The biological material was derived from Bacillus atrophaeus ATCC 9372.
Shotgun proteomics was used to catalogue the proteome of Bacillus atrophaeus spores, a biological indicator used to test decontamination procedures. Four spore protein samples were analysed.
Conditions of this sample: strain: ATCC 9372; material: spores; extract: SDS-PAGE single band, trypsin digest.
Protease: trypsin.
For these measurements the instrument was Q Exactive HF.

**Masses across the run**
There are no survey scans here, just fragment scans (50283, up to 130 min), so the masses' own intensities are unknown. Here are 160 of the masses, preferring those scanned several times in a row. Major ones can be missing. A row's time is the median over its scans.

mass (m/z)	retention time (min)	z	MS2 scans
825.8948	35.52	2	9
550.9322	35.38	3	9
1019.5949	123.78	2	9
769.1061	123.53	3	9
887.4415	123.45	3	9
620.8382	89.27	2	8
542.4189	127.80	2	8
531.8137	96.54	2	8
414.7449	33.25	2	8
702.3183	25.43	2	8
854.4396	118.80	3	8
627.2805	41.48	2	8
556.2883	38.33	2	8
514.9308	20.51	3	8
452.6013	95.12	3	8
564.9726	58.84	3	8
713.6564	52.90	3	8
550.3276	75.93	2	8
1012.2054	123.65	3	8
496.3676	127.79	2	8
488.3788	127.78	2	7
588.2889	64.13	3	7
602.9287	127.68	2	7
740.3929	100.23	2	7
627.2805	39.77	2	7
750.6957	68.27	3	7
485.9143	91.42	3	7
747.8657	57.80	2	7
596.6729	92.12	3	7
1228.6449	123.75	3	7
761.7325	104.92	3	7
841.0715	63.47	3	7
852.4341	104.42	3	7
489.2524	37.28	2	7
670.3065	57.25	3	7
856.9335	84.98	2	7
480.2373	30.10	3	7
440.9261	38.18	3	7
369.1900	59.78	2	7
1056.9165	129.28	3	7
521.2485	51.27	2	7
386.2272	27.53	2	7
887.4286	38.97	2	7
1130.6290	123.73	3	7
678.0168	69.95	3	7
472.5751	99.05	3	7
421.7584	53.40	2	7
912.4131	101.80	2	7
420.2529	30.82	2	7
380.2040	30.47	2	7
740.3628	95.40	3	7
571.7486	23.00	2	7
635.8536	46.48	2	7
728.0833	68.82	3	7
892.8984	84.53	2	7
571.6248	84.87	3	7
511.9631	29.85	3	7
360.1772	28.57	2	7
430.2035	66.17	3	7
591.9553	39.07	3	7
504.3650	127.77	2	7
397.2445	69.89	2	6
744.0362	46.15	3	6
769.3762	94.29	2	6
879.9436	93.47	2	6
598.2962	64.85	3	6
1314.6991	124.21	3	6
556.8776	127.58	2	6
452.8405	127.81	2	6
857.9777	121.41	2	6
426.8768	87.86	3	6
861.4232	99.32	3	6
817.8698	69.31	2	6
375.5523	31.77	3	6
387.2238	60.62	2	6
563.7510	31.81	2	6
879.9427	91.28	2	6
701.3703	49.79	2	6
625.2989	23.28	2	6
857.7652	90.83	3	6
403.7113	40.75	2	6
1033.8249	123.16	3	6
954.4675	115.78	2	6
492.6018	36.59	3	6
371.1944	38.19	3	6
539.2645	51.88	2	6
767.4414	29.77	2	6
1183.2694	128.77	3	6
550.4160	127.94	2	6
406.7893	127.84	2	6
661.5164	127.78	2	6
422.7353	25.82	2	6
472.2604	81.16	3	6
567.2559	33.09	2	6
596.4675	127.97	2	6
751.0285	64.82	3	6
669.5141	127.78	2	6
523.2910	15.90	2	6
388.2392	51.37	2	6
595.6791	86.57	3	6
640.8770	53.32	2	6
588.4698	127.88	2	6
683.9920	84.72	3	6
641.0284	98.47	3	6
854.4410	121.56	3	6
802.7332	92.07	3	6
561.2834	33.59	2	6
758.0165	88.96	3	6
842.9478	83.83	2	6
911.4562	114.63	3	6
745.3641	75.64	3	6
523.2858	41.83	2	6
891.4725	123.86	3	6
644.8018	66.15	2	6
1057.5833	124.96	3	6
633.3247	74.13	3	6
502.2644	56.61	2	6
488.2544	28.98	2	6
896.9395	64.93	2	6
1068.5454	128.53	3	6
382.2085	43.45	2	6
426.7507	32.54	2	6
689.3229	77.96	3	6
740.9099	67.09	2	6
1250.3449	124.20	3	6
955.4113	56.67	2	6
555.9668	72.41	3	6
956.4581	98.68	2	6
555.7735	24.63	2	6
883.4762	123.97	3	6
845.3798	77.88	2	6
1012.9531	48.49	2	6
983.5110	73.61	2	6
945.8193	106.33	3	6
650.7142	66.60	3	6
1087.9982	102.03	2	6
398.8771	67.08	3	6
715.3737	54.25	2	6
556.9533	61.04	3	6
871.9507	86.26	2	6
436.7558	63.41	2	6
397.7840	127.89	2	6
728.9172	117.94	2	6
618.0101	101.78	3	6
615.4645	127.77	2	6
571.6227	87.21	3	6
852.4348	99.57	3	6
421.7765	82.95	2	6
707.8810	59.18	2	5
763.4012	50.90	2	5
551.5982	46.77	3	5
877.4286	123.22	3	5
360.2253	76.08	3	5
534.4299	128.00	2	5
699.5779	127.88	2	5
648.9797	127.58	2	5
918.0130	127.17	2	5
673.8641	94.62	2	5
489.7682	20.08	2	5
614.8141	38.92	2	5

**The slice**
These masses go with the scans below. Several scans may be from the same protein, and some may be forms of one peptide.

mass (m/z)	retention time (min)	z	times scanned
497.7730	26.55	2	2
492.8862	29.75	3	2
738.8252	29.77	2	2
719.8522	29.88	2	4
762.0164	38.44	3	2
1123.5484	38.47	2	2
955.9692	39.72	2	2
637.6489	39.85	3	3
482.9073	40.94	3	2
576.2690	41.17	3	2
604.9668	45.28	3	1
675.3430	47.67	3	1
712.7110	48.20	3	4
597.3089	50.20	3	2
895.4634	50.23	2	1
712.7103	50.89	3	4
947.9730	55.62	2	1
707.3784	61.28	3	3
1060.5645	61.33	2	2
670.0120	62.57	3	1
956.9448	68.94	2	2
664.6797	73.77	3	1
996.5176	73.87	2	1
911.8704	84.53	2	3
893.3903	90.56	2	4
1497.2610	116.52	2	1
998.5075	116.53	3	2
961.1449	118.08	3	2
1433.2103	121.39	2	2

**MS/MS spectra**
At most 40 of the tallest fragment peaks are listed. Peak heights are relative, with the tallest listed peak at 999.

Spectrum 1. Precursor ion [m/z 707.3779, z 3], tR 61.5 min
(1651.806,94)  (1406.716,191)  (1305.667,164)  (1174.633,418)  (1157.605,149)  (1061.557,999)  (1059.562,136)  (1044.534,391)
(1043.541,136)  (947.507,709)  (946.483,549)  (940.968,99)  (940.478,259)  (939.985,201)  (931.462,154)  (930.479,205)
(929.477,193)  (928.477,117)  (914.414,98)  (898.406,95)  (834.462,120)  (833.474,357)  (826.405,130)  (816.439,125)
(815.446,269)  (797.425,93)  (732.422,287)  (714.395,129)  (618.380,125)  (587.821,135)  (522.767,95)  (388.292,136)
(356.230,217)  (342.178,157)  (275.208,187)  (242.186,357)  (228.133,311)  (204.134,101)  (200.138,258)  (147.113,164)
Matched peaks:
* 147.113 = y(1)
* 275.208 = y(2)
* 388.292 = y(3)
* 618.380 = y(5)
* 732.422 = y(6)
* 833.474 = y(7)
* 947.507 = y(8)
* 1061.557 = y(9)
* 1174.633 = y(10)
* 587.821 = y(10)^2
* 1305.667 = y(11)
* 1406.716 = y(12)
* 1651.806 = y(14)
* 826.405 = y(14)^2
* 939.985 = y(16)^2
* 242.186 = b(2)
* 356.230 = b(3)
* 714.395 = b(6)
* 815.446 = b(7)
* 946.483 = b(8)
* 1059.562 = b(9)
* 816.439 = y(7)-17
* 930.479 = y(8)-17
* 1043.541 = y(9)-18
* 1044.534 = y(9)-17
* 522.767 = y(9)-17^2
* 1157.605 = y(10)-17
* 931.462 = y(16)-17^2
* 797.425 = b(7)-18
* 928.477 = b(8)-18
* 200.138 = int(NI-28)
* 228.133 = int(NI)
* 342.178 = int(NIN)
Leading candidate: LKNINMTMINNTNTELKK
Assignment confidence: almost certain
Alternative assignments: nothing close
Protein: Oligopeptide ABC transporter (Binding lipoprotein) (BATR1942_03350, A0ABM5LUU7)

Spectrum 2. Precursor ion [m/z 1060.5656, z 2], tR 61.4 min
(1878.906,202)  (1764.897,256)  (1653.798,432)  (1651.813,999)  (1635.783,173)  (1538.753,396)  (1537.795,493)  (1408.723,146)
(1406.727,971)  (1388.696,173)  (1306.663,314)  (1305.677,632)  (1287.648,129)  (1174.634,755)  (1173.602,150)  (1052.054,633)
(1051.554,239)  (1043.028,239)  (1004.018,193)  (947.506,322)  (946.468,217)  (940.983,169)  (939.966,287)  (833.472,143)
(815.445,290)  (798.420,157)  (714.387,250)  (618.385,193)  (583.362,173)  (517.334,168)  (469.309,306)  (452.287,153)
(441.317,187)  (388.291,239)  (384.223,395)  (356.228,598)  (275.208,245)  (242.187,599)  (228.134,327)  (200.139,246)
Same neutral mass as scan 1, in a different charge state and at about the same time. Shared peaks include that scan's y(5), y(7), y(8), y(10), y(11), y(12), y(14) and y(16)^2.
Matched peaks:
* 275.208 = y(2)
* 388.291 = y(3)
* 517.334 = y(4)
* 618.385 = y(5)
* 833.472 = y(7)
* 947.506 = y(8)
* 1174.634 = y(10)
* 1305.677 = y(11)
* 1406.727 = y(12)
* 1537.795 = y(13)
* 1651.813 = y(14)
* 1764.897 = y(15)
* 1878.906 = y(16)
* 939.966 = y(16)^2
* 1004.018 = y(17)^2
* 242.187 = b(2)
* 356.228 = b(3)
* 469.309 = b(4)
* 583.362 = b(5)
* 714.387 = b(6)
* 815.445 = b(7)
* 946.468 = b(8)
* 1173.602 = b(10)
* 1287.648 = b(11)
* 1388.696 = b(12)
* 452.287 = b(4)-17
* 798.420 = b(7)-17
* 441.317 = a(4)
* 1051.554 = precursor-18^2
* 1052.054 = precursor-17^2
* 200.139 = int(NI-28)
* 228.134 = int(NI)
Leading candidate: LKNINMTMINNTNTELKK
Assignment confidence: almost certain
Alternative assignments: nothing close
Protein: Oligopeptide ABC transporter (Binding lipoprotein) (BATR1942_03350, A0ABM5LUU7)

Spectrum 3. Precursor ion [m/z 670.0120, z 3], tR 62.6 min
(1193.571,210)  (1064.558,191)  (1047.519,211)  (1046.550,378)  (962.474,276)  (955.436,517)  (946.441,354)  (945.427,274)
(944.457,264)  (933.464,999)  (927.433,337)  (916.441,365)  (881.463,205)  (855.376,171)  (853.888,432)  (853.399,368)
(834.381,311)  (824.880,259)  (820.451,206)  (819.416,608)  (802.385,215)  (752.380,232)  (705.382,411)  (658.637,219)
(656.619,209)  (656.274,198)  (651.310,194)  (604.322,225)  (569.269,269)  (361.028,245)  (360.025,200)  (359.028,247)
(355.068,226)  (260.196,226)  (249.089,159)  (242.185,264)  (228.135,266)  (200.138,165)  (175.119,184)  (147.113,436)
Matched peaks:
* 147.113 = y(1)
* 260.196 = y(2)
* 604.322 = y(5)
* 705.382 = y(6)
* 819.416 = y(7)
* 933.464 = y(8)
* 1046.550 = y(9)
* 242.185 = b(2)
* 962.474 = b(8)
* 802.385 = y(7)-17
* 916.441 = y(8)-17
* 944.457 = b(8)-18
Leading candidate: LKNINM[Oxidation]TMINNTNTELK
Assignment confidence: more likely than not
Alternative assignments: LKNINMTM[Oxidation]INNTNTELK (less likely)
Localization is not certain.
Protein: Oligopeptide ABC transporter (Binding lipoprotein) (BATR1942_03350, A0ABM5LUU7)

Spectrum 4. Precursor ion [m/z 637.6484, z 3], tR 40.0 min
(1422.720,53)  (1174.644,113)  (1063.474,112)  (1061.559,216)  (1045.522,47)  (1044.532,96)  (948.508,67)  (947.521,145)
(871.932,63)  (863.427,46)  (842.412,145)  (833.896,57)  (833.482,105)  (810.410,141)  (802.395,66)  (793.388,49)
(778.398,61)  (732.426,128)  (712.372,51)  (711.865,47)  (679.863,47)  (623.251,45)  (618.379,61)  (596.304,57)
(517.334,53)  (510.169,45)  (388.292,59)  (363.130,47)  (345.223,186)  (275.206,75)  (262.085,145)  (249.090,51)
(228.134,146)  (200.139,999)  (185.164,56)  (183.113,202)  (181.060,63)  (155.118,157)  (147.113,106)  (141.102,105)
Relative to scan 1, the neutral mass is about 209.19 Da lighter. The peaks in common include scan 1's y(2), y(3), y(5), y(6), y(7), y(8), y(9) and y(10).
Matched peaks:
* 147.113 = y(1)
* 275.206 = y(2)
* 388.292 = y(3)
* 517.334 = y(4)
* 618.379 = y(5)
* 732.426 = y(6)
* 833.482 = y(7)
* 947.521 = y(8)
* 1061.559 = y(9)
* 1174.644 = y(10)
* 1422.720 = y(12)
* 711.865 = y(12)^2
* 842.412 = y(14)^2
* 228.134 = b(2)
* 1044.532 = y(9)-17
* 679.863 = y(12)-64^2
* 810.410 = y(14)-64^2
* 833.896 = y(14)-17^2
* 200.139 = a(2)
* 249.090 = int(M[Oxidation]T)
* 262.085 = int(NM[Oxidation])
* 510.169 = int(NM[Oxidation]TM[Oxidation])
* 712.372 = y(12)^2 13C
Leading candidate: NINM[Oxidation]TM[Oxidation]INNTNTELKK
Assignment confidence: almost certain
Alternative assignments: nothing close
Protein: Oligopeptide ABC transporter (Binding lipoprotein) (BATR1942_03350, A0ABM5LUU7)

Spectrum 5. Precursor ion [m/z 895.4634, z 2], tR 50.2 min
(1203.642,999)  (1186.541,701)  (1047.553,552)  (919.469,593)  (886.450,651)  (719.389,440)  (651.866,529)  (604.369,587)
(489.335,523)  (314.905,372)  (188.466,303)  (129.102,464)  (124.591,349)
Matched peaks:
* 489.335 = y(4)
* 604.369 = y(5)
* 719.389 = y(6)
* 919.469 = y(8)
* 1047.553 = y(9)
* 1203.642 = y(11)
* 651.866 = y(12)^2
* 1186.541 = b(12)
* 129.102 = y(1)-18
* 886.450 = precursor-18^2
Leading candidate: GSLDDVGVKAEN[Deamidated]DKTLK
Assignment confidence: highly likely
Alternative assignments: nothing close
Protein: Oligopeptide ABC transporter (Binding lipoprotein) (BATR1942_03350, A0ABM5LUU7)

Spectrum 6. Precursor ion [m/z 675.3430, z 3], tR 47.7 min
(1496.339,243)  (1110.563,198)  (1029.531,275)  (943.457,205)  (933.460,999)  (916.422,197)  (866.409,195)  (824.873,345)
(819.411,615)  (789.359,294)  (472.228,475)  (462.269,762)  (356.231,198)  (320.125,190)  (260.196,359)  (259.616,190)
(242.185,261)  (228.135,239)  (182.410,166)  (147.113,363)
Relative to scan 1, the neutral mass is about 96.10 Da lighter. Recurring here: that scan's b(2), b(3) and y(1).
Matched peaks:
* 147.113 = y(1)
* 260.196 = y(2)
* 819.411 = y(7)
* 933.460 = y(8)
* 242.185 = b(2)
* 356.231 = b(3)
* 916.422 = y(8)-17
* 1029.531 = y(9)-17
* 228.135 = int(NI)
Leading candidate: LKNINM[Oxidation]TM[Oxidation]INNTNTELK
Assignment confidence: highly likely
Alternative assignments: nothing close
Protein: Oligopeptide ABC transporter (Binding lipoprotein) (BATR1942_03350, A0ABM5LUU7)

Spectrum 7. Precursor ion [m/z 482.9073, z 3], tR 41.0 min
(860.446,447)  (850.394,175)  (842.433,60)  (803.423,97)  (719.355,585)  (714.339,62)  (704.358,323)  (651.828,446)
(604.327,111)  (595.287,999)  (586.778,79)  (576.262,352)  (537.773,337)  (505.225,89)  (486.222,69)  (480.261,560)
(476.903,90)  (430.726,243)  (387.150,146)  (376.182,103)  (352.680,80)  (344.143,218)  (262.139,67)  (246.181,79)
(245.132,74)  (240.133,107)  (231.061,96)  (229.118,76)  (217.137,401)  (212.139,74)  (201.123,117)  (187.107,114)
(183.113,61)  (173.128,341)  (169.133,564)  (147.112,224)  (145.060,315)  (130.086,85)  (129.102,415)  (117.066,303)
Against scan 5, this peptide measures about 343.21 Da lighter. Shifted by that mass, divided by the ion's charge: that scan's y(6) to 376.182 (y(3) here), y(8) to 576.262 (y(5) here), y(11) to 860.446 (y(8) here), y(12)^2 to 480.261 (y(9)^2 here).
Matched peaks:
* 147.112 = y(1)
* 262.139 = y(2)
* 376.182 = y(3)
* 505.225 = y(4)
* 576.262 = y(5)
* 704.358 = y(6)
* 352.680 = y(6)^2
* 803.423 = y(7)
* 860.446 = y(8)
* 430.726 = y(8)^2
* 480.261 = y(9)^2
* 537.773 = y(10)^2
* 595.287 = y(11)^2
* 651.828 = y(12)^2
* 145.060 = b(2)
* 129.102 = y(1)-18
* 130.086 = y(1)-17
* 842.433 = y(8)-18
* 586.778 = y(11)-17^2
* 240.133 = b(3)-18
* 117.066 = a(2)
* 476.903 = precursor-18^3
* 173.128 = int(SL-28)
* 183.113 = int(SL-18)
* 201.123 = int(SL)
* 229.118 = int(LD)
* 231.061 = int(DD)
* 344.143 = int(LDD)
* 387.150 = int(DDVG)
Leading candidate: GSLDDVGVKAENDK
Assignment confidence: almost certain
Alternative assignments: nothing close
Protein: Oligopeptide ABC transporter (Binding lipoprotein) (BATR1942_03350, A0ABM5LUU7)

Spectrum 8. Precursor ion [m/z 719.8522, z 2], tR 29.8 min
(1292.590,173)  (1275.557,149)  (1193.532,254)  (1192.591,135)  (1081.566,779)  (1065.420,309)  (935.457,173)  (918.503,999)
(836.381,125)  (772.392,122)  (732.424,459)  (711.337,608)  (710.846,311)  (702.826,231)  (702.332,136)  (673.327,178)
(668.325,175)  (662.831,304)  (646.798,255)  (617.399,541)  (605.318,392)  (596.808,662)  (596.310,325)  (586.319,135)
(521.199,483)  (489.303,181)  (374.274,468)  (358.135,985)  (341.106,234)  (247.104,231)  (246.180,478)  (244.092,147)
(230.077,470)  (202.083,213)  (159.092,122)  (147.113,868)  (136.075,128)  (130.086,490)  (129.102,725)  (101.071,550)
Matched peaks:
* 147.113 = y(1)
* 246.180 = y(2)
* 374.274 = y(3)
* 489.303 = y(4)
* 617.399 = y(5)
* 732.424 = y(6)
* 918.503 = y(7)
* 1081.566 = y(8)
* 605.318 = y(9)^2
* 662.831 = y(10)^2
* 230.077 = b(2)
* 358.135 = b(3)
* 521.199 = b(4)
* 1065.420 = b(8)
* 1193.532 = b(9)
* 1292.590 = b(10)
* 646.798 = b(10)^2
* 129.102 = y(1)-18
* 130.086 = y(1)-17
* 1192.591 = y(9)-17
* 596.310 = y(9)-18^2
* 596.808 = y(9)-17^2
* 341.106 = b(3)-17
* 1275.557 = b(10)-17
* 202.083 = a(2)
* 710.846 = precursor-18^2
* 711.337 = precursor-17^2
* 244.092 = int(DQ)
* 101.071 = immonium Q
* 136.075 = immonium Y
* 159.092 = immonium W
Leading candidate: NDQYWDKDKVK
Assignment confidence: almost certain
Alternative assignments: nothing close
Protein: Oligopeptide ABC transporter (Binding lipoprotein) (BATR1942_03350, A0ABM5LUU7)

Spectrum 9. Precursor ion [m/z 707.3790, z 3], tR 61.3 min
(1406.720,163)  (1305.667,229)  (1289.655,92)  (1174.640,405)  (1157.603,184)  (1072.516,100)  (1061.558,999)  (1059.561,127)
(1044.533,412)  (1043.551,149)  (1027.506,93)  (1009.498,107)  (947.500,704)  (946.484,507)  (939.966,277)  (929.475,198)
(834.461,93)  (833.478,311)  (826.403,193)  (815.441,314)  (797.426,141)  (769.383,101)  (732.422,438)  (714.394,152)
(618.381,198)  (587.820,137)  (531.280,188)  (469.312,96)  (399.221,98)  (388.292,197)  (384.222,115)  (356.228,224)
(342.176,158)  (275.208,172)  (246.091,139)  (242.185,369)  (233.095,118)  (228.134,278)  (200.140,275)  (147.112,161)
Same neutral mass as scan 2, in a different charge state and at about the same time. Recurring here: that scan's y(3), y(5), y(7), y(8), y(10), y(11), y(12) and y(16)^2.
Matched peaks:
* 147.112 = y(1)
* 275.208 = y(2)
* 388.292 = y(3)
* 618.381 = y(5)
* 732.422 = y(6)
* 833.478 = y(7)
* 947.500 = y(8)
* 1061.558 = y(9)
* 531.280 = y(9)^2
* 1174.640 = y(10)
* 587.820 = y(10)^2
* 1305.667 = y(11)
* 1406.720 = y(12)
* 769.383 = y(13)^2
* 826.403 = y(14)^2
* 939.966 = y(16)^2
* 242.185 = b(2)
* 356.228 = b(3)
* 469.312 = b(4)
* 714.394 = b(6)
* 815.441 = b(7)
* 946.484 = b(8)
* 1059.561 = b(9)
* 1043.551 = y(9)-18
* 1044.533 = y(9)-17
* 1157.603 = y(10)-17
* 797.426 = b(7)-18
* 399.221 = b(7)-18^2
* 929.475 = b(8)-17
* 200.140 = int(NI-28)
* 228.134 = int(NI)
* 233.095 = int(MT)
* 246.091 = int(NM)
* 342.176 = int(NIN)
Leading candidate: LKNINMTMINNTNTELKK
Assignment confidence: almost certain
Alternative assignments: nothing close
Protein: Oligopeptide ABC transporter (Binding lipoprotein) (BATR1942_03350, A0ABM5LUU7)

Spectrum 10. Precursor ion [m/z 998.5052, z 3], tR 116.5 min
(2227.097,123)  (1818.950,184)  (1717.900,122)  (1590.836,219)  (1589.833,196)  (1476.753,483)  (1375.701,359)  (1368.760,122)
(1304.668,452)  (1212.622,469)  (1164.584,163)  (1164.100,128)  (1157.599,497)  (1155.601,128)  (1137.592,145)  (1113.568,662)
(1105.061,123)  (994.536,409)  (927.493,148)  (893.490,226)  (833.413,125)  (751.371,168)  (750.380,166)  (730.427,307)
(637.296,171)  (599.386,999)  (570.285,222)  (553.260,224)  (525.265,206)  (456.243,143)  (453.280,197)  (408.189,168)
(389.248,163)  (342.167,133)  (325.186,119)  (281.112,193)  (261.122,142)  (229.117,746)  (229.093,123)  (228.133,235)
Matched peaks:
* 389.248 = y(3)
* 599.386 = y(5)
* 730.427 = y(6)
* 893.490 = y(7)
* 994.536 = y(8)
* 1157.599 = y(9)
* 1304.668 = y(10)
* 1375.701 = y(11)
* 1476.753 = y(12)
* 1589.833 = y(13)
* 1717.900 = y(14)
* 1818.950 = y(15)
* 1113.568 = y(18)^2
* 1164.100 = y(19)^2
* 1212.622 = y(20)^2
* 229.117 = b(2)
* 456.243 = b(4)
* 570.285 = b(5)
* 1105.061 = y(18)-17^2
* 553.260 = b(5)-17
* 750.380 = b(7)-18
* 751.371 = b(7)-17
* 228.133 = int(LN)
* 229.093 = int(NN)
* 261.122 = int(PY)
* 325.186 = int(PIN)
* 408.189 = int(PYF)
* 453.280 = int(PINK)
* 637.296 = int(PYFTQ)
* 1590.836 = y(13) 13C
Leading candidate: VELNNPTPYFTQLTAFYTYMPINKK
Assignment confidence: almost certain
Alternative assignments: nothing close
Protein: Oligopeptide ABC transporter (Binding lipoprotein) (BATR1942_03350, A0ABM5LUU7)

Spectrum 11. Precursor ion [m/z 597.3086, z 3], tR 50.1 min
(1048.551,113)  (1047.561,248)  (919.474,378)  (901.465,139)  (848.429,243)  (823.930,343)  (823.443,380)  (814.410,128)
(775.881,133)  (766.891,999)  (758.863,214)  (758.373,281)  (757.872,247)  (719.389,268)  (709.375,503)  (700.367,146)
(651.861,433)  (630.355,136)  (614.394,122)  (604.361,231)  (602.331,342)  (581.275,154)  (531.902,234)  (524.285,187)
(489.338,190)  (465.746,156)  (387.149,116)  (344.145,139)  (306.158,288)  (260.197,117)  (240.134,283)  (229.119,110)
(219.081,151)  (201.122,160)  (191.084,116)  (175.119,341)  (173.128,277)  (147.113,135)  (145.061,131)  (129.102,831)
The same neutral mass as scan 5, at another charge and at about the same time. Shared peaks include scan 5's y(4), y(5), y(6), y(8), y(9) and y(12)^2.
Matched peaks:
* 147.113 = y(1)
* 260.197 = y(2)
* 489.338 = y(4)
* 604.361 = y(5)
* 719.389 = y(6)
* 848.429 = y(7)
* 919.474 = y(8)
* 1047.561 = y(9)
* 524.285 = y(9)^2
* 602.331 = y(11)^2
* 651.861 = y(12)^2
* 709.375 = y(13)^2
* 766.891 = y(14)^2
* 823.443 = y(15)^2
* 145.061 = b(2)
* 129.102 = y(1)-18
* 901.465 = y(8)-18
* 700.367 = y(13)-18^2
* 758.373 = y(14)-17^2
* 240.134 = b(3)-18
* 173.128 = int(SL-28)
* 201.122 = int(SL)
* 229.119 = int(LD)
* 344.145 = int(LDD)
* 387.149 = int(DDVG)
Leading candidate: GSLDDVGVKAEN[Deamidated]DKTLK
Assignment confidence: almost certain
Alternative assignments: nothing close
Protein: Oligopeptide ABC transporter (Binding lipoprotein) (BATR1942_03350, A0ABM5LUU7)

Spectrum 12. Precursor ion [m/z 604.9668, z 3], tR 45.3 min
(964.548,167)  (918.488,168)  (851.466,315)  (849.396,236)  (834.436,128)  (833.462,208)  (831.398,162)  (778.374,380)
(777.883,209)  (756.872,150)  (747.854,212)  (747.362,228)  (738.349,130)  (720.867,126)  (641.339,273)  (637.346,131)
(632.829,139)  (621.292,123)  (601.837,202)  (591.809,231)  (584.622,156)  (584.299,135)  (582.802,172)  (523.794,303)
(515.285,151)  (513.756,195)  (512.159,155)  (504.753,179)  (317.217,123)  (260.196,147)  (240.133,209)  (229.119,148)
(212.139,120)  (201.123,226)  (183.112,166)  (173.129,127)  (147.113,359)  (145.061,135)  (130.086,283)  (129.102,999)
Compared with scan 11, the neutral mass is about 22.97 Da heavier. The peaks in common include that scan's b(2), y(1) and y(2). Shifted by that mass, divided by the ion's charge: scan 11's y(13)^2 to 720.867, y(14)^2 to 778.374.
Matched peaks:
* 147.113 = y(1)
* 260.196 = y(2)
* 918.488 = y(8)
* 523.794 = y(9)^2
* 601.837 = y(11)^2
* 720.867 = y(13)^2
* 778.374 = y(14)^2
* 145.061 = b(2)
* 512.159 = b(5)
* 129.102 = y(1)-18
* 130.086 = y(1)-17
* 515.285 = y(9)-17^2
* 240.133 = b(3)-18
Leading candidate: GSLDDVGVKAENDKTLK, carrying an aluminium ion in place of three protons (+23.958 Da) at an undetermined site
Assignment confidence: highly likely
Alternative assignments: nothing close
Protein: Oligopeptide ABC transporter (Binding lipoprotein) (BATR1942_03350, A0ABM5LUU7)

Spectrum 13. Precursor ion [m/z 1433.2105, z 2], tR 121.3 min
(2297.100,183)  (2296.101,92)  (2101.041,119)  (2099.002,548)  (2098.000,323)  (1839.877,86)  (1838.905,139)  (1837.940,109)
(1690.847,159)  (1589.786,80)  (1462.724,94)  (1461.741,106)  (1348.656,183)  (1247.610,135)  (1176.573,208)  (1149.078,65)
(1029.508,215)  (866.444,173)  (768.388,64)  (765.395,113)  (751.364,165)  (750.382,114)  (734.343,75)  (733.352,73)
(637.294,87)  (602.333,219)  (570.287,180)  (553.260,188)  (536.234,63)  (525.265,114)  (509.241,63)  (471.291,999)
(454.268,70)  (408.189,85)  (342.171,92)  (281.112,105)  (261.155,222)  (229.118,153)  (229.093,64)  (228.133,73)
Compared with scan 10, this peptide measures about 128.09 Da lighter. Shared peaks include that scan's b(2) and b(5). Moved by the same mass: that scan's y(3) to 261.155 (y(2) here), y(5) to 471.291 (y(4) here), y(6) to 602.333 (y(5) here), y(7) to 765.395 (y(6) here), y(8) to 866.444 (y(7) here).
Matched peaks:
* 261.155 = y(2)
* 471.291 = y(4)
* 602.333 = y(5)
* 765.395 = y(6)
* 866.444 = y(7)
* 1029.508 = y(8)
* 1176.573 = y(9)
* 1247.610 = y(10)
* 1348.656 = y(11)
* 1461.741 = y(12)
* 1589.786 = y(13)
* 1690.847 = y(14)
* 229.118 = b(2)
* 570.287 = b(5)
* 768.388 = b(7)
* 454.268 = y(4)-17
* 553.260 = b(5)-17
* 750.382 = b(7)-18
* 751.364 = b(7)-17
* 228.133 = int(LN)
* 229.093 = int(NN)
* 408.189 = int(PYF)
* 509.241 = int(TPYF)
* 637.294 = int(PYFTQ)
Leading candidate: VELNNPTPYFTQLTAFYTYMPINK
Assignment confidence: almost certain
Alternative assignments: nothing close
Protein: Oligopeptide ABC transporter (Binding lipoprotein) (BATR1942_03350, A0ABM5LUU7)

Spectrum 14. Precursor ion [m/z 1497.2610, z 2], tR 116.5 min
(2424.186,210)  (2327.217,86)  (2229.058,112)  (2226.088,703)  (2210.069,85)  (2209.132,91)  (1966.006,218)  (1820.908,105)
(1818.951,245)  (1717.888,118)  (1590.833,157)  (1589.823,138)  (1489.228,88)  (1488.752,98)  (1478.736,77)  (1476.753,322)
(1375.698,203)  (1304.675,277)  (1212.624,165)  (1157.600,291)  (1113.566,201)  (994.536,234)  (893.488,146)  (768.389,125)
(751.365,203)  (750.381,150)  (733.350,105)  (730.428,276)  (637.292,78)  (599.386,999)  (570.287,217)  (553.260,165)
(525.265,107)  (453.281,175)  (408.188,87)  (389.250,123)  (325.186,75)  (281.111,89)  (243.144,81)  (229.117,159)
Same neutral mass as scan 10, in a different charge state and at about the same time. Shared peaks include scan 10's y(10), y(11), y(12), y(13), y(14), y(15), y(18)^2 and y(20)^2.
Matched peaks:
* 389.250 = y(3)
* 599.386 = y(5)
* 730.428 = y(6)
* 893.488 = y(7)
* 994.536 = y(8)
* 1157.600 = y(9)
* 1304.675 = y(10)
* 1375.698 = y(11)
* 1476.753 = y(12)
* 1589.823 = y(13)
* 1717.888 = y(14)
* 1818.951 = y(15)
* 1966.006 = y(16)
* 1113.566 = y(18)^2
* 2424.186 = y(20)
* 1212.624 = y(20)^2
* 229.117 = b(2)
* 570.287 = b(5)
* 768.389 = b(7)
* 2209.132 = y(18)-17
* 553.260 = b(5)-17
* 750.381 = b(7)-18
* 751.365 = b(7)-17
* 1488.752 = precursor-17^2
* 243.144 = int(NK)
* 325.186 = int(PIN)
* 408.188 = int(PYF)
* 453.281 = int(PINK)
* 1590.833 = y(13) 13C
Leading candidate: VELNNPTPYFTQLTAFYTYMPINKK
Assignment confidence: almost certain
Alternative assignments: nothing close
Protein: Oligopeptide ABC transporter (Binding lipoprotein) (BATR1942_03350, A0ABM5LUU7)

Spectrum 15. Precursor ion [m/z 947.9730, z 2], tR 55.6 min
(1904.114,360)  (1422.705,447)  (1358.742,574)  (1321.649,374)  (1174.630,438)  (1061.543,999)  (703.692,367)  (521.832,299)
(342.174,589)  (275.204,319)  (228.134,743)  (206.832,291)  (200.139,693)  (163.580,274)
Against scan 4, this peptide measures about 15.99 Da lighter. The peaks in common include scan 4's b(2), y(2), y(9), y(10) and y(12).
Matched peaks:
* 275.204 = y(2)
* 1061.543 = y(9)
* 1174.630 = y(10)
* 1321.649 = y(11)
* 1422.705 = y(12)
* 228.134 = b(2)
* 342.174 = b(3)
* 200.139 = a(2)
Leading candidate: NINMTM[Oxidation]INNTNTELKK
Assignment confidence: highly likely
Alternative assignments: nothing close
Protein: Oligopeptide ABC transporter (Binding lipoprotein) (BATR1942_03350, A0ABM5LUU7)

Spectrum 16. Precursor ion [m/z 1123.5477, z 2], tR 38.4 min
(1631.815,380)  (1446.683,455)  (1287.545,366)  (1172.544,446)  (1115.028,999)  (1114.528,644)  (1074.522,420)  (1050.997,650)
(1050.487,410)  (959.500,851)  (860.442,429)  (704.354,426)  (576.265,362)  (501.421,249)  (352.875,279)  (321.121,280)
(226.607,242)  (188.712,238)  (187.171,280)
Relative to scan 7, this peptide measures about 799.38 Da heavier. Recurring here: that scan's y(5), y(6) and y(8).
Matched peaks:
* 576.265 = y(5)
* 704.354 = y(6)
* 860.442 = y(8)
* 959.500 = y(9)
* 1074.522 = y(10)
* 1446.683 = y(14)
* 1631.815 = y(16)
* 1172.544 = b(13)
* 1287.545 = b(14)
* 1050.487 = b(22)^2
* 1050.997 = y(21)-17^2
* 1114.528 = precursor-18^2
* 1115.028 = precursor-17^2
Leading candidate: GAEAANTGKGSLDDVGVKAENDK
Assignment confidence: highly likely
Alternative assignments: nothing close
Protein: Oligopeptide ABC transporter (Binding lipoprotein) (BATR1942_03350, A0ABM5LUU7)

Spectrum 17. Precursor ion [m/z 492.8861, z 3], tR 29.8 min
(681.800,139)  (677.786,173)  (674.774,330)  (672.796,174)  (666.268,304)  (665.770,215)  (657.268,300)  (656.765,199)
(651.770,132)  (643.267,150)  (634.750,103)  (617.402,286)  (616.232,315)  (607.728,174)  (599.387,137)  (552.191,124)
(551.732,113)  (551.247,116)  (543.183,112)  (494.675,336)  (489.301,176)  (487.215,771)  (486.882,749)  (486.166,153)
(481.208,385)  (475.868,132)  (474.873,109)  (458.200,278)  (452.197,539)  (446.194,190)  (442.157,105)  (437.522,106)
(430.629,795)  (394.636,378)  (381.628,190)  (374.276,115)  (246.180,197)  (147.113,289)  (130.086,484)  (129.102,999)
Relative to scan 8, this peptide measures about 37.95 Da heavier. Recurring here: that scan's y(1), y(2), y(3), y(4) and y(5). Moved by the same mass, divided by the ion's charge: that scan's b(10)^2 to 665.770, y(10)^2 to 681.800.
Matched peaks:
* 147.113 = y(1)
* 246.180 = y(2)
* 374.276 = y(3)
* 489.301 = y(4)
* 617.402 = y(5)
* 681.800 = y(10)^2
* 494.675 = b(7)^2
* 552.191 = b(8)^2
* 616.232 = b(9)^2
* 665.770 = b(10)^2
* 129.102 = y(1)-18
* 130.086 = y(1)-17
* 599.387 = y(5)-18
* 672.796 = y(10)-18^2
* 486.166 = b(7)-17^2
* 543.183 = b(8)-18^2
* 607.728 = b(9)-17^2
* 656.765 = b(10)-18^2
* 486.882 = precursor-18^3
* 487.215 = precursor-17^3
* 657.268 = b(10)-18^2 13C
* 666.268 = b(10)^2 13C
Leading candidate: NDQYWDKDKVK and a calcium ion in place of two protons (+37.947 Da), position not fixed by the fragments
Assignment confidence: highly likely
Alternative assignments: nothing close
Protein: Oligopeptide ABC transporter (Binding lipoprotein) (BATR1942_03350, A0ABM5LUU7)

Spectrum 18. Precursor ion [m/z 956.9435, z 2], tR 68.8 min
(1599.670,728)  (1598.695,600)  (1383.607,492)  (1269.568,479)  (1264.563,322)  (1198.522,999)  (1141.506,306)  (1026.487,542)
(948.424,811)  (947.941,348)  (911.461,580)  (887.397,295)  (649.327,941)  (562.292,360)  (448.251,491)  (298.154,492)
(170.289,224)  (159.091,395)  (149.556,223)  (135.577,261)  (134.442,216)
Matched peaks:
* 448.251 = y(4)
* 562.292 = y(5)
* 649.327 = y(6)
* 911.461 = y(8)
* 1026.487 = y(9)
* 1141.506 = y(10)
* 1198.522 = y(11)
* 1269.568 = y(12)
* 1383.607 = y(13)
* 1598.695 = y(15)
* 887.397 = b(8)
* 1264.563 = b(11)
* 298.154 = b(2)-17
* 947.941 = precursor-18^2
* 948.424 = precursor-17^2
* 159.091 = immonium W
Leading candidate: KWNTNAGDDYVSNGPFK
Assignment confidence: almost certain
Alternative assignments: nothing close
Protein: Oligopeptide ABC transporter (Binding lipoprotein) (BATR1942_03350, A0ABM5LUU7)

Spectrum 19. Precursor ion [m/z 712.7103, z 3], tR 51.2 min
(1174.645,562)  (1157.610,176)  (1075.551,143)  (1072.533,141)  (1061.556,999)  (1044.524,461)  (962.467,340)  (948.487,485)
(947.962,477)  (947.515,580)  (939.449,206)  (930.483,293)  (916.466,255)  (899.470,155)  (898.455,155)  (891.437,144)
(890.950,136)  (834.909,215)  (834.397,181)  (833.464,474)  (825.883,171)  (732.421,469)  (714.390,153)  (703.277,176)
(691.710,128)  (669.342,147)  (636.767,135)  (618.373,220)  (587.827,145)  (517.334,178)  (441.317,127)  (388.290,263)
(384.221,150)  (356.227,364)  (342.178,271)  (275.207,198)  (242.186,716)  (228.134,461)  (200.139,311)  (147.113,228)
Compared with scan 2, this peptide measures about 15.99 Da heavier. The peaks in common include that scan's b(6), y(2), y(3), y(4), y(5), y(7), y(8) and y(10). Moved by the same mass, divided by the ion's charge: scan 2's b(8) to 962.467, y(16)^2 to 947.962.
Matched peaks:
* 147.113 = y(1)
* 275.207 = y(2)
* 388.290 = y(3)
* 517.334 = y(4)
* 618.373 = y(5)
* 732.421 = y(6)
* 833.464 = y(7)
* 947.515 = y(8)
* 1061.556 = y(9)
* 1174.645 = y(10)
* 587.827 = y(10)^2
* 834.397 = y(14)^2
* 890.950 = y(15)^2
* 947.962 = y(16)^2
* 242.186 = b(2)
* 356.227 = b(3)
* 714.390 = b(6)
* 962.467 = b(8)
* 1075.551 = b(9)
* 930.483 = y(8)-17
* 1044.524 = y(9)-17
* 1157.610 = y(10)-17
* 825.883 = y(14)-17^2
* 939.449 = y(16)-17^2
* 200.139 = int(NI-28)
* 228.134 = int(NI)
* 342.178 = int(NIN)
Leading candidate: LKNINMTM[Oxidation]INNTNTELKK
Assignment confidence: about even
Alternative assignments: LKNINM[Oxidation]TMINNTNTELKK (about even)
Localization is not certain.
Protein: Oligopeptide ABC transporter (Binding lipoprotein) (BATR1942_03350, A0ABM5LUU7)

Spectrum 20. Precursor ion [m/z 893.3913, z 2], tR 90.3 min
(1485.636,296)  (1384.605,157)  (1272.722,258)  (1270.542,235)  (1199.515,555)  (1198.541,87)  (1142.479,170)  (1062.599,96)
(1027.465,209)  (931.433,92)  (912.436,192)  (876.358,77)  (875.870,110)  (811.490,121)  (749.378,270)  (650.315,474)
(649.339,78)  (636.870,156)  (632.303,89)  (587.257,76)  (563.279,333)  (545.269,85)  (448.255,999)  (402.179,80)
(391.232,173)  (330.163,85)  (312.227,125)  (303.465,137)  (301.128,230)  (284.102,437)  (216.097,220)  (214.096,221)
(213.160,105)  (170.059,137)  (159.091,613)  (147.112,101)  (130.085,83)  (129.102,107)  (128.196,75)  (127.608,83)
Matched peaks:
* 147.112 = y(1)
* 391.232 = y(3)
* 448.255 = y(4)
* 563.279 = y(5)
* 650.315 = y(6)
* 749.378 = y(7)
* 912.436 = y(8)
* 1027.465 = y(9)
* 1142.479 = y(10)
* 1199.515 = y(11)
* 1270.542 = y(12)
* 1384.605 = y(13)
* 1485.636 = y(14)
* 301.128 = b(2)
* 402.179 = b(3)
* 587.257 = b(5)
* 129.102 = y(1)-18
* 130.085 = y(1)-17
* 632.303 = y(6)-18
* 284.102 = b(2)-17
* 216.097 = int(NT)
* 159.091 = immonium W
Leading candidate: WNTNAGDDYVSN[Deamidated]GPFK
Assignment confidence: almost certain
Alternative assignments: nothing close
Protein: Oligopeptide ABC transporter (Binding lipoprotein) (BATR1942_03350, A0ABM5LUU7)

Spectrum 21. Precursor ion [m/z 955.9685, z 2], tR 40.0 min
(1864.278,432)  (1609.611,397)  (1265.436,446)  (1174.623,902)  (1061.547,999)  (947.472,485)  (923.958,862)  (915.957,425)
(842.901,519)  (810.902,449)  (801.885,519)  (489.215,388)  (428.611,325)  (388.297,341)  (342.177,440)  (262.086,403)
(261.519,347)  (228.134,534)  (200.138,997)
The same neutral mass as scan 4, in a different charge state and at about the same time. Shared peaks include scan 4's b(2), y(3), y(9) and y(10).
Matched peaks:
* 388.297 = y(3)
* 1061.547 = y(9)
* 1174.623 = y(10)
* 228.134 = b(2)
* 342.177 = b(3)
* 489.215 = b(4)
* 200.138 = a(2)
* 947.472 = precursor-17^2
* 262.086 = int(NM[Oxidation])
Leading candidate: NINM[Oxidation]TM[Oxidation]INNTNTELKK
Assignment confidence: highly likely
Alternative assignments: nothing close
Protein: Oligopeptide ABC transporter (Binding lipoprotein) (BATR1942_03350, A0ABM5LUU7)

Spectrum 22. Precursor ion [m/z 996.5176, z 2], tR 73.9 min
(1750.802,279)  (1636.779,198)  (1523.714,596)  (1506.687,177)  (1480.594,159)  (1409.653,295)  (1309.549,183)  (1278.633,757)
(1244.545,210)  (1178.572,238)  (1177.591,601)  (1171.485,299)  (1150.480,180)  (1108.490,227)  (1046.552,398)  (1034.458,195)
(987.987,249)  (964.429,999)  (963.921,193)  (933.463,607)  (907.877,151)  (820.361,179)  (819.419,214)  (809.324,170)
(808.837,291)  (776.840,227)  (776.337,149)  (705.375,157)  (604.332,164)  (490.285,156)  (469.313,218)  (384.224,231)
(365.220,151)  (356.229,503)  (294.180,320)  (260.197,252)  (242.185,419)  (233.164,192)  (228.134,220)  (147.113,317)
Relative to scan 6, the neutral mass is about 31.99 Da lighter. Shared peaks include scan 6's b(2), b(3), y(1), y(2), y(7) and y(8).
Matched peaks:
* 147.113 = y(1)
* 260.197 = y(2)
* 490.285 = y(4)
* 604.332 = y(5)
* 705.375 = y(6)
* 819.419 = y(7)
* 933.463 = y(8)
* 1046.552 = y(9)
* 1177.591 = y(10)
* 1278.633 = y(11)
* 1523.714 = y(13)
* 1636.779 = y(14)
* 242.185 = b(2)
* 356.229 = b(3)
* 469.313 = b(4)
* 1506.687 = y(13)-17
* 987.987 = precursor-17^2
* 228.134 = int(NI)
Leading candidate: LKNINMTMINNTNTELK
Assignment confidence: almost certain
Alternative assignments: nothing close
Protein: Oligopeptide ABC transporter (Binding lipoprotein) (BATR1942_03350, A0ABM5LUU7)

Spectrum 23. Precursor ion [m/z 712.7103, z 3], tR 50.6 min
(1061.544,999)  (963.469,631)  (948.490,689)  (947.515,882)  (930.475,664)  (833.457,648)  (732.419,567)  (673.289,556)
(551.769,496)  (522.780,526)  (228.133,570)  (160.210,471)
Matched peaks:
* 732.419 = y(6)
* 833.457 = y(7)
* 947.515 = y(8)
* 1061.544 = y(9)
* 930.475 = y(8)-17
* 522.780 = y(9)-17^2
* 228.133 = int(NI)
Leading candidate: LKNINM[Oxidation]TMINNTNTELKK
Assignment confidence: less likely
Alternative assignments: LKNINMTM[Oxidation]INNTNTELKK (less likely)
Localization is not certain.
Protein: Oligopeptide ABC transporter (Binding lipoprotein) (BATR1942_03350, A0ABM5LUU7), if the peptide is right

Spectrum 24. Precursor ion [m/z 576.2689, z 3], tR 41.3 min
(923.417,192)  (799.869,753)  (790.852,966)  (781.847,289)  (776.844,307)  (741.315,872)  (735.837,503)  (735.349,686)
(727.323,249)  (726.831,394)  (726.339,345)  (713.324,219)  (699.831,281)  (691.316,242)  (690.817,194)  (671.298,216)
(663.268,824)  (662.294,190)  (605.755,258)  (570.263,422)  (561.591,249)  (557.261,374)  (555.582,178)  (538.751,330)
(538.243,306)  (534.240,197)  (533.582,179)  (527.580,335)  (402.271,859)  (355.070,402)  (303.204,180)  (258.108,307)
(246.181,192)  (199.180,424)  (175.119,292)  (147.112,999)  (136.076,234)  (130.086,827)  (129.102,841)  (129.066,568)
Matched peaks:
* 147.112 = y(1)
* 246.181 = y(2)
* 303.204 = y(3)
* 402.271 = y(4)
* 699.831 = y(14)^2
* 735.349 = y(15)^2
* 799.869 = y(16)^2
* 533.582 = y(16)^3
* 557.261 = y(17)^3
* 129.066 = b(2)
* 258.108 = b(3)
* 605.755 = b(13)^2
* 663.268 = b(14)^2
* 741.315 = b(16)^2
* 790.852 = b(17)^2
* 129.102 = y(1)-18
* 130.086 = y(1)-17
* 691.316 = y(14)-17^2
* 726.339 = y(15)-18^2
* 726.831 = y(15)-17^2
* 781.847 = b(17)-18^2
* 570.263 = precursor-18^3
Leading candidate: GAEAANTGKGSLDDVGVK + a calcium ion in place of two protons (+37.947 Da) (site open)
Assignment confidence: about even
Alternative assignments: nothing close
Protein: Oligopeptide ABC transporter (Binding lipoprotein) (BATR1942_03350, A0ABM5LUU7), if the peptide is right

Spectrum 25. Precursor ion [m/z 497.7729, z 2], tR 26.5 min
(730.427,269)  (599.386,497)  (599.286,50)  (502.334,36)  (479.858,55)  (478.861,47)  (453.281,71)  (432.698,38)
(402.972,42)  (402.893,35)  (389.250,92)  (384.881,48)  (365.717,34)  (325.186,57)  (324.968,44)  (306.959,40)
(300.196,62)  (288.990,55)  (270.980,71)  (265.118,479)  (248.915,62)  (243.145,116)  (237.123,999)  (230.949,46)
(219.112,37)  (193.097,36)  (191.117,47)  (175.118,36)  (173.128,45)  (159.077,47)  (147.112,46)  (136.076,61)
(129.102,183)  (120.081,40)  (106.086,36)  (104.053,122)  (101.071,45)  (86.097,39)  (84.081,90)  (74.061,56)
Against scan 10, the neutral mass is about 1998.96 Da lighter. Recurring here: scan 10's y(3), y(5) and y(6).
Matched peaks:
* 147.112 = y(1)
* 389.250 = y(3)
* 502.334 = y(4)
* 599.386 = y(5)
* 300.196 = y(5)^2
* 730.427 = y(6)
* 365.717 = y(6)^2
* 265.118 = b(2)
* 129.102 = y(1)-18
* 74.061 = a(1)
* 237.123 = a(2)
* 243.145 = int(NK)
* 325.186 = int(PIN)
* 453.281 = int(PINK)
* 84.081 = immonium K-17
* 86.097 = immonium L/I
* 104.053 = immonium M
* 136.076 = immonium Y
Leading candidate: TYMPINKK
Assignment confidence: almost certain
Alternative assignments: nothing close
Protein: Oligopeptide ABC transporter (Binding lipoprotein) (BATR1942_03350, A0ABM5LUU7)

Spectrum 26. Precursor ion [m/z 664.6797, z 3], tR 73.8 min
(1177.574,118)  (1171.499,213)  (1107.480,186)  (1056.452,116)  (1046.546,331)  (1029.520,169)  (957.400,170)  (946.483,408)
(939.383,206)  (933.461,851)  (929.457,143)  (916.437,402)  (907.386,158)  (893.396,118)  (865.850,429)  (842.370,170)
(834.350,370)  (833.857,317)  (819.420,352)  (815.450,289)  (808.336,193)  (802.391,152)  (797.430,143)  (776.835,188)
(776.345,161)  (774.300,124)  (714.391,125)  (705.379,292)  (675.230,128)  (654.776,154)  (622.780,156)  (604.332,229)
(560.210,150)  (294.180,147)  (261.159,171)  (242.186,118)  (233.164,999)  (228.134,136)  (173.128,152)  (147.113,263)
Same neutral mass as scan 22, in a different charge state and at about the same time. Shared peaks include that scan's b(2), y(1), y(5), y(6), y(7), y(8), y(9) and y(10).
Matched peaks:
* 147.113 = y(1)
* 604.332 = y(5)
* 705.379 = y(6)
* 819.420 = y(7)
* 933.461 = y(8)
* 1046.546 = y(9)
* 1177.574 = y(10)
* 242.186 = b(2)
* 714.391 = b(6)
* 815.450 = b(7)
* 946.483 = b(8)
* 802.391 = b(14)^2
* 916.437 = y(8)-17
* 1029.520 = y(9)-17
* 797.430 = b(7)-18
* 929.457 = b(8)-17
* 228.134 = int(NI)
Leading candidate: LKNINMTMINNTNTELK
Assignment confidence: almost certain
Alternative assignments: nothing close
Protein: Oligopeptide ABC transporter (Binding lipoprotein) (BATR1942_03350, A0ABM5LUU7)

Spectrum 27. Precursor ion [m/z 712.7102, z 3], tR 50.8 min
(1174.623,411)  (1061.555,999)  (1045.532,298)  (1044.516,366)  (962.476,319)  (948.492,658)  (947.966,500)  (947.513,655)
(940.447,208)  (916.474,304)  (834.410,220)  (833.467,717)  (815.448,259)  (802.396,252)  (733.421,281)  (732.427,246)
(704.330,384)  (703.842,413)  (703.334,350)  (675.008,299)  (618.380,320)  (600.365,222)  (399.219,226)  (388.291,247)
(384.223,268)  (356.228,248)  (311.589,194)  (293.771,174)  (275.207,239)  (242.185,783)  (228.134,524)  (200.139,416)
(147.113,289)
Relative to scan 2, the neutral mass is about 15.99 Da heavier. The peaks in common include scan 2's b(2), b(3), y(2), y(3), y(5), y(7) and y(8). Moved by the same mass, divided by the ion's charge: that scan's b(8) to 962.476, y(16)^2 to 947.966.
Matched peaks:
* 147.113 = y(1)
* 275.207 = y(2)
* 388.291 = y(3)
* 618.380 = y(5)
* 732.427 = y(6)
* 833.467 = y(7)
* 947.513 = y(8)
* 1061.555 = y(9)
* 834.410 = y(14)^2
* 947.966 = y(16)^2
* 242.185 = b(2)
* 356.228 = b(3)
* 962.476 = b(8)
* 600.365 = y(5)-18
* 200.139 = int(NI-28)
* 228.134 = int(NI)
Leading candidate: LKNINM[Oxidation]TMINNTNTELKK
Assignment confidence: about even
Alternative assignments: LKNINMTM[Oxidation]INNTNTELKK (about even)
Localization is not certain.
Protein: Oligopeptide ABC transporter (Binding lipoprotein) (BATR1942_03350, A0ABM5LUU7)

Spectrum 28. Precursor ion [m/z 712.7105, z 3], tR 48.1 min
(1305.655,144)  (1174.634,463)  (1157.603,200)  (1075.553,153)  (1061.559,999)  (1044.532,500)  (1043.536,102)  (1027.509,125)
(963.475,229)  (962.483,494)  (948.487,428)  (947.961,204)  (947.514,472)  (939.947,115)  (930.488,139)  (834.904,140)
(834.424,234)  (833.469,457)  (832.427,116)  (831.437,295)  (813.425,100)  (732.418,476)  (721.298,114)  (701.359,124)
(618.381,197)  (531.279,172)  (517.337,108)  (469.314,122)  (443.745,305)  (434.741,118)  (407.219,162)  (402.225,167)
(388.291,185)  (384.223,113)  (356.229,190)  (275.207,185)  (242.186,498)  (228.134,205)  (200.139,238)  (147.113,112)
Compared with scan 2, this peptide measures about 15.99 Da heavier. The peaks in common include scan 2's b(4), y(2), y(3), y(4), y(5), y(7), y(8) and y(10). Shifted by that mass, divided by the ion's charge: scan 2's b(7) to 831.437, b(8) to 962.483, y(16)^2 to 947.961.
Matched peaks:
* 147.113 = y(1)
* 275.207 = y(2)
* 388.291 = y(3)
* 517.337 = y(4)
* 618.381 = y(5)
* 732.418 = y(6)
* 833.469 = y(7)
* 947.514 = y(8)
* 1061.559 = y(9)
* 531.279 = y(9)^2
* 1174.634 = y(10)
* 947.961 = y(16)^2
* 242.186 = b(2)
* 356.229 = b(3)
* 469.314 = b(4)
* 831.437 = b(7)
* 962.483 = b(8)
* 1075.553 = b(9)
* 930.488 = y(8)-17
* 1043.536 = y(9)-18
* 1044.532 = y(9)-17
* 1157.603 = y(10)-17
* 813.425 = b(7)-18
* 407.219 = b(7)-18^2
* 200.139 = int(NI-28)
* 228.134 = int(NI)
Leading candidate: LKNINM[Oxidation]TMINNTNTELKK
Assignment confidence: almost certain
Alternative assignments: nothing close
Protein: Oligopeptide ABC transporter (Binding lipoprotein) (BATR1942_03350, A0ABM5LUU7)

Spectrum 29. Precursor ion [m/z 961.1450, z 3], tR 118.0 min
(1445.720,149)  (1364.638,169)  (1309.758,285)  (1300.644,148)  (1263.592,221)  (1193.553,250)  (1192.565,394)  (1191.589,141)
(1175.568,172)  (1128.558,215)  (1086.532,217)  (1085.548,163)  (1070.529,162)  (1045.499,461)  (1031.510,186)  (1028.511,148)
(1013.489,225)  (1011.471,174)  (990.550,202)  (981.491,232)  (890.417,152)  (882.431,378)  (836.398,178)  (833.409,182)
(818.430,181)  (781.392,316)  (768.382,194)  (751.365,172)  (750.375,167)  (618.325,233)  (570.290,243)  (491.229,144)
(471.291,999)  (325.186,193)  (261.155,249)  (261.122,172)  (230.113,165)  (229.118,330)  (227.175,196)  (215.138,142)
Against scan 13, the neutral mass is about 16.01 Da heavier. Shared peaks include scan 13's b(2), b(5), b(7), y(2) and y(4). Shifted by that mass: that scan's y(6) to 781.392, y(7) to 882.431, y(8) to 1045.499, y(9) to 1192.565, y(10) to 1263.592.
Matched peaks:
* 261.155 = y(2)
* 471.291 = y(4)
* 618.325 = y(5)
* 781.392 = y(6)
* 882.431 = y(7)
* 1045.499 = y(8)
* 1192.565 = y(9)
* 1263.592 = y(10)
* 1364.638 = y(11)
* 229.118 = b(2)
* 570.290 = b(5)
* 768.382 = b(7)
* 1028.511 = b(9)
* 1175.568 = b(10)
* 1300.644 = y(11)-64
* 750.375 = b(7)-18
* 751.365 = b(7)-17
* 1011.471 = b(9)-17
* 215.138 = int(LT)
* 230.113 = int(TQ)
* 261.122 = int(PY)
* 325.186 = int(PIN)
Leading candidate: VELNNPTPYFTQLTAFYTYM[Oxidation]PINK
Assignment confidence: almost certain
Alternative assignments: nothing close
Protein: Oligopeptide ABC transporter (Binding lipoprotein) (BATR1942_03350, A0ABM5LUU7)

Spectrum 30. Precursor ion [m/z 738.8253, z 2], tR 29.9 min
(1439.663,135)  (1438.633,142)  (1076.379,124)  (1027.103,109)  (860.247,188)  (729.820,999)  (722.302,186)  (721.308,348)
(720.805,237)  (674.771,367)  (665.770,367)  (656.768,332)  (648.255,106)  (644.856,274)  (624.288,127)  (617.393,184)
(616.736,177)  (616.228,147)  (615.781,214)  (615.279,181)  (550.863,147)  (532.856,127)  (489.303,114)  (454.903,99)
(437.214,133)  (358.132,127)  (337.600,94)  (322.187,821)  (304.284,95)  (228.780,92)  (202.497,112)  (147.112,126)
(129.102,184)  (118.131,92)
Same neutral mass as scan 17, at another charge and at about the same time. A modification may sit on another residue here, which would move the fragments between the two sites. Recurring here: scan 17's b(9)^2, b(10)^2, y(1), y(4) and y(5).
Matched peaks:
* 147.112 = y(1)
* 489.303 = y(4)
* 617.393 = y(5)
* 624.288 = y(9)^2
* 358.132 = b(3)
* 860.247 = b(6)
* 616.228 = b(9)^2
* 665.770 = b(10)^2
* 129.102 = y(1)-18
* 615.279 = y(9)-18^2
* 615.781 = y(9)-17^2
* 656.768 = b(10)-18^2
* 729.820 = precursor-18^2
Leading candidate: NDQYWDKDKVK plus a calcium ion in place of two protons (+37.947 Da), site not determined
Assignment confidence: highly likely
Alternative assignments: nothing close
Protein: Oligopeptide ABC transporter (Binding lipoprotein) (BATR1942_03350, A0ABM5LUU7)

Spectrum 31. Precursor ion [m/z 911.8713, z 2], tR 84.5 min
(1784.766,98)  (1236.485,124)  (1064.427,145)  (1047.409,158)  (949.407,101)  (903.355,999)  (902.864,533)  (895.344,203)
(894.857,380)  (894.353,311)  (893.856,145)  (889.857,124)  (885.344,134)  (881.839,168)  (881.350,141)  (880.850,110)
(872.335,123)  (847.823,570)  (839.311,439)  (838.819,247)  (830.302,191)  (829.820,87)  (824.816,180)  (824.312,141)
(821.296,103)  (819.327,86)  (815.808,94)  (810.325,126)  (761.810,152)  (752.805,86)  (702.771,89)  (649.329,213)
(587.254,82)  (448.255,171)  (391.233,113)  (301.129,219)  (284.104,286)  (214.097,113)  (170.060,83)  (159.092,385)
Matched peaks:
* 391.233 = y(3)
* 448.255 = y(4)
* 649.329 = y(6)
* 1064.427 = y(9)
* 1236.485 = y(11)
* 761.810 = y(14)^2
* 301.129 = b(2)
* 587.254 = b(5)
* 1047.409 = y(9)-17
* 702.771 = y(13)-17^2
* 752.805 = y(14)-18^2
* 810.325 = y(15)-17^2
* 284.104 = b(2)-17
* 902.864 = precursor-18^2
* 903.355 = precursor-17^2
* 159.092 = immonium W
Leading candidate: WNTNAGDDYVSNGPFK, carrying a calcium ion in place of two protons (+37.947 Da) at an undetermined site
Assignment confidence: about even
Alternative assignments: nothing close
Protein: Oligopeptide ABC transporter (Binding lipoprotein) (BATR1942_03350, A0ABM5LUU7), if the peptide is right

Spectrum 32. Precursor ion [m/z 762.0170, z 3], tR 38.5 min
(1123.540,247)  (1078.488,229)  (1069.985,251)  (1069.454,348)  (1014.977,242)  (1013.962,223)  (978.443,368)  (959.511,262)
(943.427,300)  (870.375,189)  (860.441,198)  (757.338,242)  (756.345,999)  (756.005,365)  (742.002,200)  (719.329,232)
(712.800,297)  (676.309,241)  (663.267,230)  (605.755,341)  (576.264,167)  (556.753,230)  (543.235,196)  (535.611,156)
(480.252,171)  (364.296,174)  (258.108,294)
Matched peaks:
* 576.264 = y(5)
* 860.441 = y(8)
* 959.511 = y(9)
* 480.252 = y(9)^2
* 556.753 = y(10)^2
* 978.443 = y(19)^2
* 1013.962 = y(20)^2
* 676.309 = y(20)^3
* 1078.488 = y(21)^2
* 719.329 = y(21)^3
* 258.108 = b(3)
* 663.267 = b(14)^2
* 712.800 = b(15)^2
* 1069.454 = b(22)^2
* 605.755 = y(11)-17^2
* 1069.985 = y(21)-17^2
* 756.005 = precursor-18^3
* 756.345 = precursor-17^3
Leading candidate: GAEAANTGKGSLDDVGVKAENDK with a calcium ion in place of two protons (+37.947 Da); the site is not settled
Assignment confidence: about even
Alternative assignments: nothing close
Protein: Oligopeptide ABC transporter (Binding lipoprotein) (BATR1942_03350, A0ABM5LUU7), if the peptide is right

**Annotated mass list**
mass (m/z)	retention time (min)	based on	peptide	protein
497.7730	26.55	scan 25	TYMPINKK	Oligopeptide ABC transporter (Binding lipoprotein) (A0ABM5LUU7)
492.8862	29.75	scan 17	NDQYWDKDKVK + a calcium ion in place of two protons (+37.947 Da) (site open)	Oligopeptide ABC transporter (Binding lipoprotein) (A0ABM5LUU7)
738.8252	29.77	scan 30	NDQYWDKDKVK plus a calcium ion in place of two protons (+37.947 Da), site not determined	Oligopeptide ABC transporter (Binding lipoprotein) (A0ABM5LUU7)
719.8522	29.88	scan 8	NDQYWDKDKVK	Oligopeptide ABC transporter (Binding lipoprotein) (A0ABM5LUU7)
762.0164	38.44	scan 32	GAEAANTGKGSLDDVGVKAENDK with a calcium ion in place of two protons (+37.947 Da); the site is not settled (only a guess)	Oligopeptide ABC transporter (Binding lipoprotein) (A0ABM5LUU7), if the peptide is right
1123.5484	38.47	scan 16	GAEAANTGKGSLDDVGVKAENDK	Oligopeptide ABC transporter (Binding lipoprotein) (A0ABM5LUU7)
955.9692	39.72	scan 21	NINM[Oxidation]TM[Oxidation]INNTNTELKK	Oligopeptide ABC transporter (Binding lipoprotein) (A0ABM5LUU7)
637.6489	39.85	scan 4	NINM[Oxidation]TM[Oxidation]INNTNTELKK	Oligopeptide ABC transporter (Binding lipoprotein) (A0ABM5LUU7)
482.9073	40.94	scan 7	GSLDDVGVKAENDK	Oligopeptide ABC transporter (Binding lipoprotein) (A0ABM5LUU7)
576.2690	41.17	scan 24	GAEAANTGKGSLDDVGVK and a calcium ion in place of two protons (+37.947 Da), position not fixed by the fragments (only a guess)	Oligopeptide ABC transporter (Binding lipoprotein) (A0ABM5LUU7), if the peptide is right
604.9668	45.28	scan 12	GSLDDVGVKAENDKTLK + an aluminium ion in place of three protons (+23.958 Da) (site open)	Oligopeptide ABC transporter (Binding lipoprotein) (A0ABM5LUU7)
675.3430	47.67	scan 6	LKNINM[Oxidation]TM[Oxidation]INNTNTELK	Oligopeptide ABC transporter (Binding lipoprotein) (A0ABM5LUU7)
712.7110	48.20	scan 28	LKNINM[Oxidation]TMINNTNTELKK	Oligopeptide ABC transporter (Binding lipoprotein) (A0ABM5LUU7)
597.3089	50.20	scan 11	GSLDDVGVKAEN[Deamidated]DKTLK	Oligopeptide ABC transporter (Binding lipoprotein) (A0ABM5LUU7)
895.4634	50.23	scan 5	GSLDDVGVKAEN[Deamidated]DKTLK	Oligopeptide ABC transporter (Binding lipoprotein) (A0ABM5LUU7)
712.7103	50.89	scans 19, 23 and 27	LKNINMTM[Oxidation]INNTNTELKK (site uncertain)	Oligopeptide ABC transporter (Binding lipoprotein) (A0ABM5LUU7)
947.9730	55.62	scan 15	NINMTM[Oxidation]INNTNTELKK	Oligopeptide ABC transporter (Binding lipoprotein) (A0ABM5LUU7)
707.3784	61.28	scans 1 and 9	LKNINMTMINNTNTELKK	Oligopeptide ABC transporter (Binding lipoprotein) (A0ABM5LUU7)
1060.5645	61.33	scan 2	LKNINMTMINNTNTELKK	Oligopeptide ABC transporter (Binding lipoprotein) (A0ABM5LUU7)
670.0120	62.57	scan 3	LKNINM[Oxidation]TMINNTNTELK (site uncertain)	Oligopeptide ABC transporter (Binding lipoprotein) (A0ABM5LUU7)
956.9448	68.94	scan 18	KWNTNAGDDYVSNGPFK	Oligopeptide ABC transporter (Binding lipoprotein) (A0ABM5LUU7)
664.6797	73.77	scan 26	LKNINMTMINNTNTELK	Oligopeptide ABC transporter (Binding lipoprotein) (A0ABM5LUU7)
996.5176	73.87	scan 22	LKNINMTMINNTNTELK	Oligopeptide ABC transporter (Binding lipoprotein) (A0ABM5LUU7)
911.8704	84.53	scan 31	WNTNAGDDYVSNGPFK and a calcium ion in place of two protons (+37.947 Da), position not fixed by the fragments (only a guess)	Oligopeptide ABC transporter (Binding lipoprotein) (A0ABM5LUU7), if the peptide is right
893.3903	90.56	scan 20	WNTNAGDDYVSN[Deamidated]GPFK	Oligopeptide ABC transporter (Binding lipoprotein) (A0ABM5LUU7)
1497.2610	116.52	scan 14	VELNNPTPYFTQLTAFYTYMPINKK	Oligopeptide ABC transporter (Binding lipoprotein) (A0ABM5LUU7)
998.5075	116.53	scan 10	VELNNPTPYFTQLTAFYTYMPINKK	Oligopeptide ABC transporter (Binding lipoprotein) (A0ABM5LUU7)
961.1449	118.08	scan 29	VELNNPTPYFTQLTAFYTYM[Oxidation]PINK	Oligopeptide ABC transporter (Binding lipoprotein) (A0ABM5LUU7)
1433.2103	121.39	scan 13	VELNNPTPYFTQLTAFYTYMPINK	Oligopeptide ABC transporter (Binding lipoprotein) (A0ABM5LUU7)

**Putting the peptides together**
- Scans 1, 2, 3, 4, 5, 6, 7, 8, 9, 10, 11, 12, 13, 14, 15, 16, 17, 18, 19, 20, 21, 22, 25, 26, 27, 28, 29 and 30: 12 peptides of Oligopeptide ABC transporter (Binding lipoprotein) (BATR1942_03350, A0ABM5LUU7). These scans cover residues 146-196, 203-219 and 234-262 of its 545 residues. Scans 23, 24, 31 and 32 may belong here too.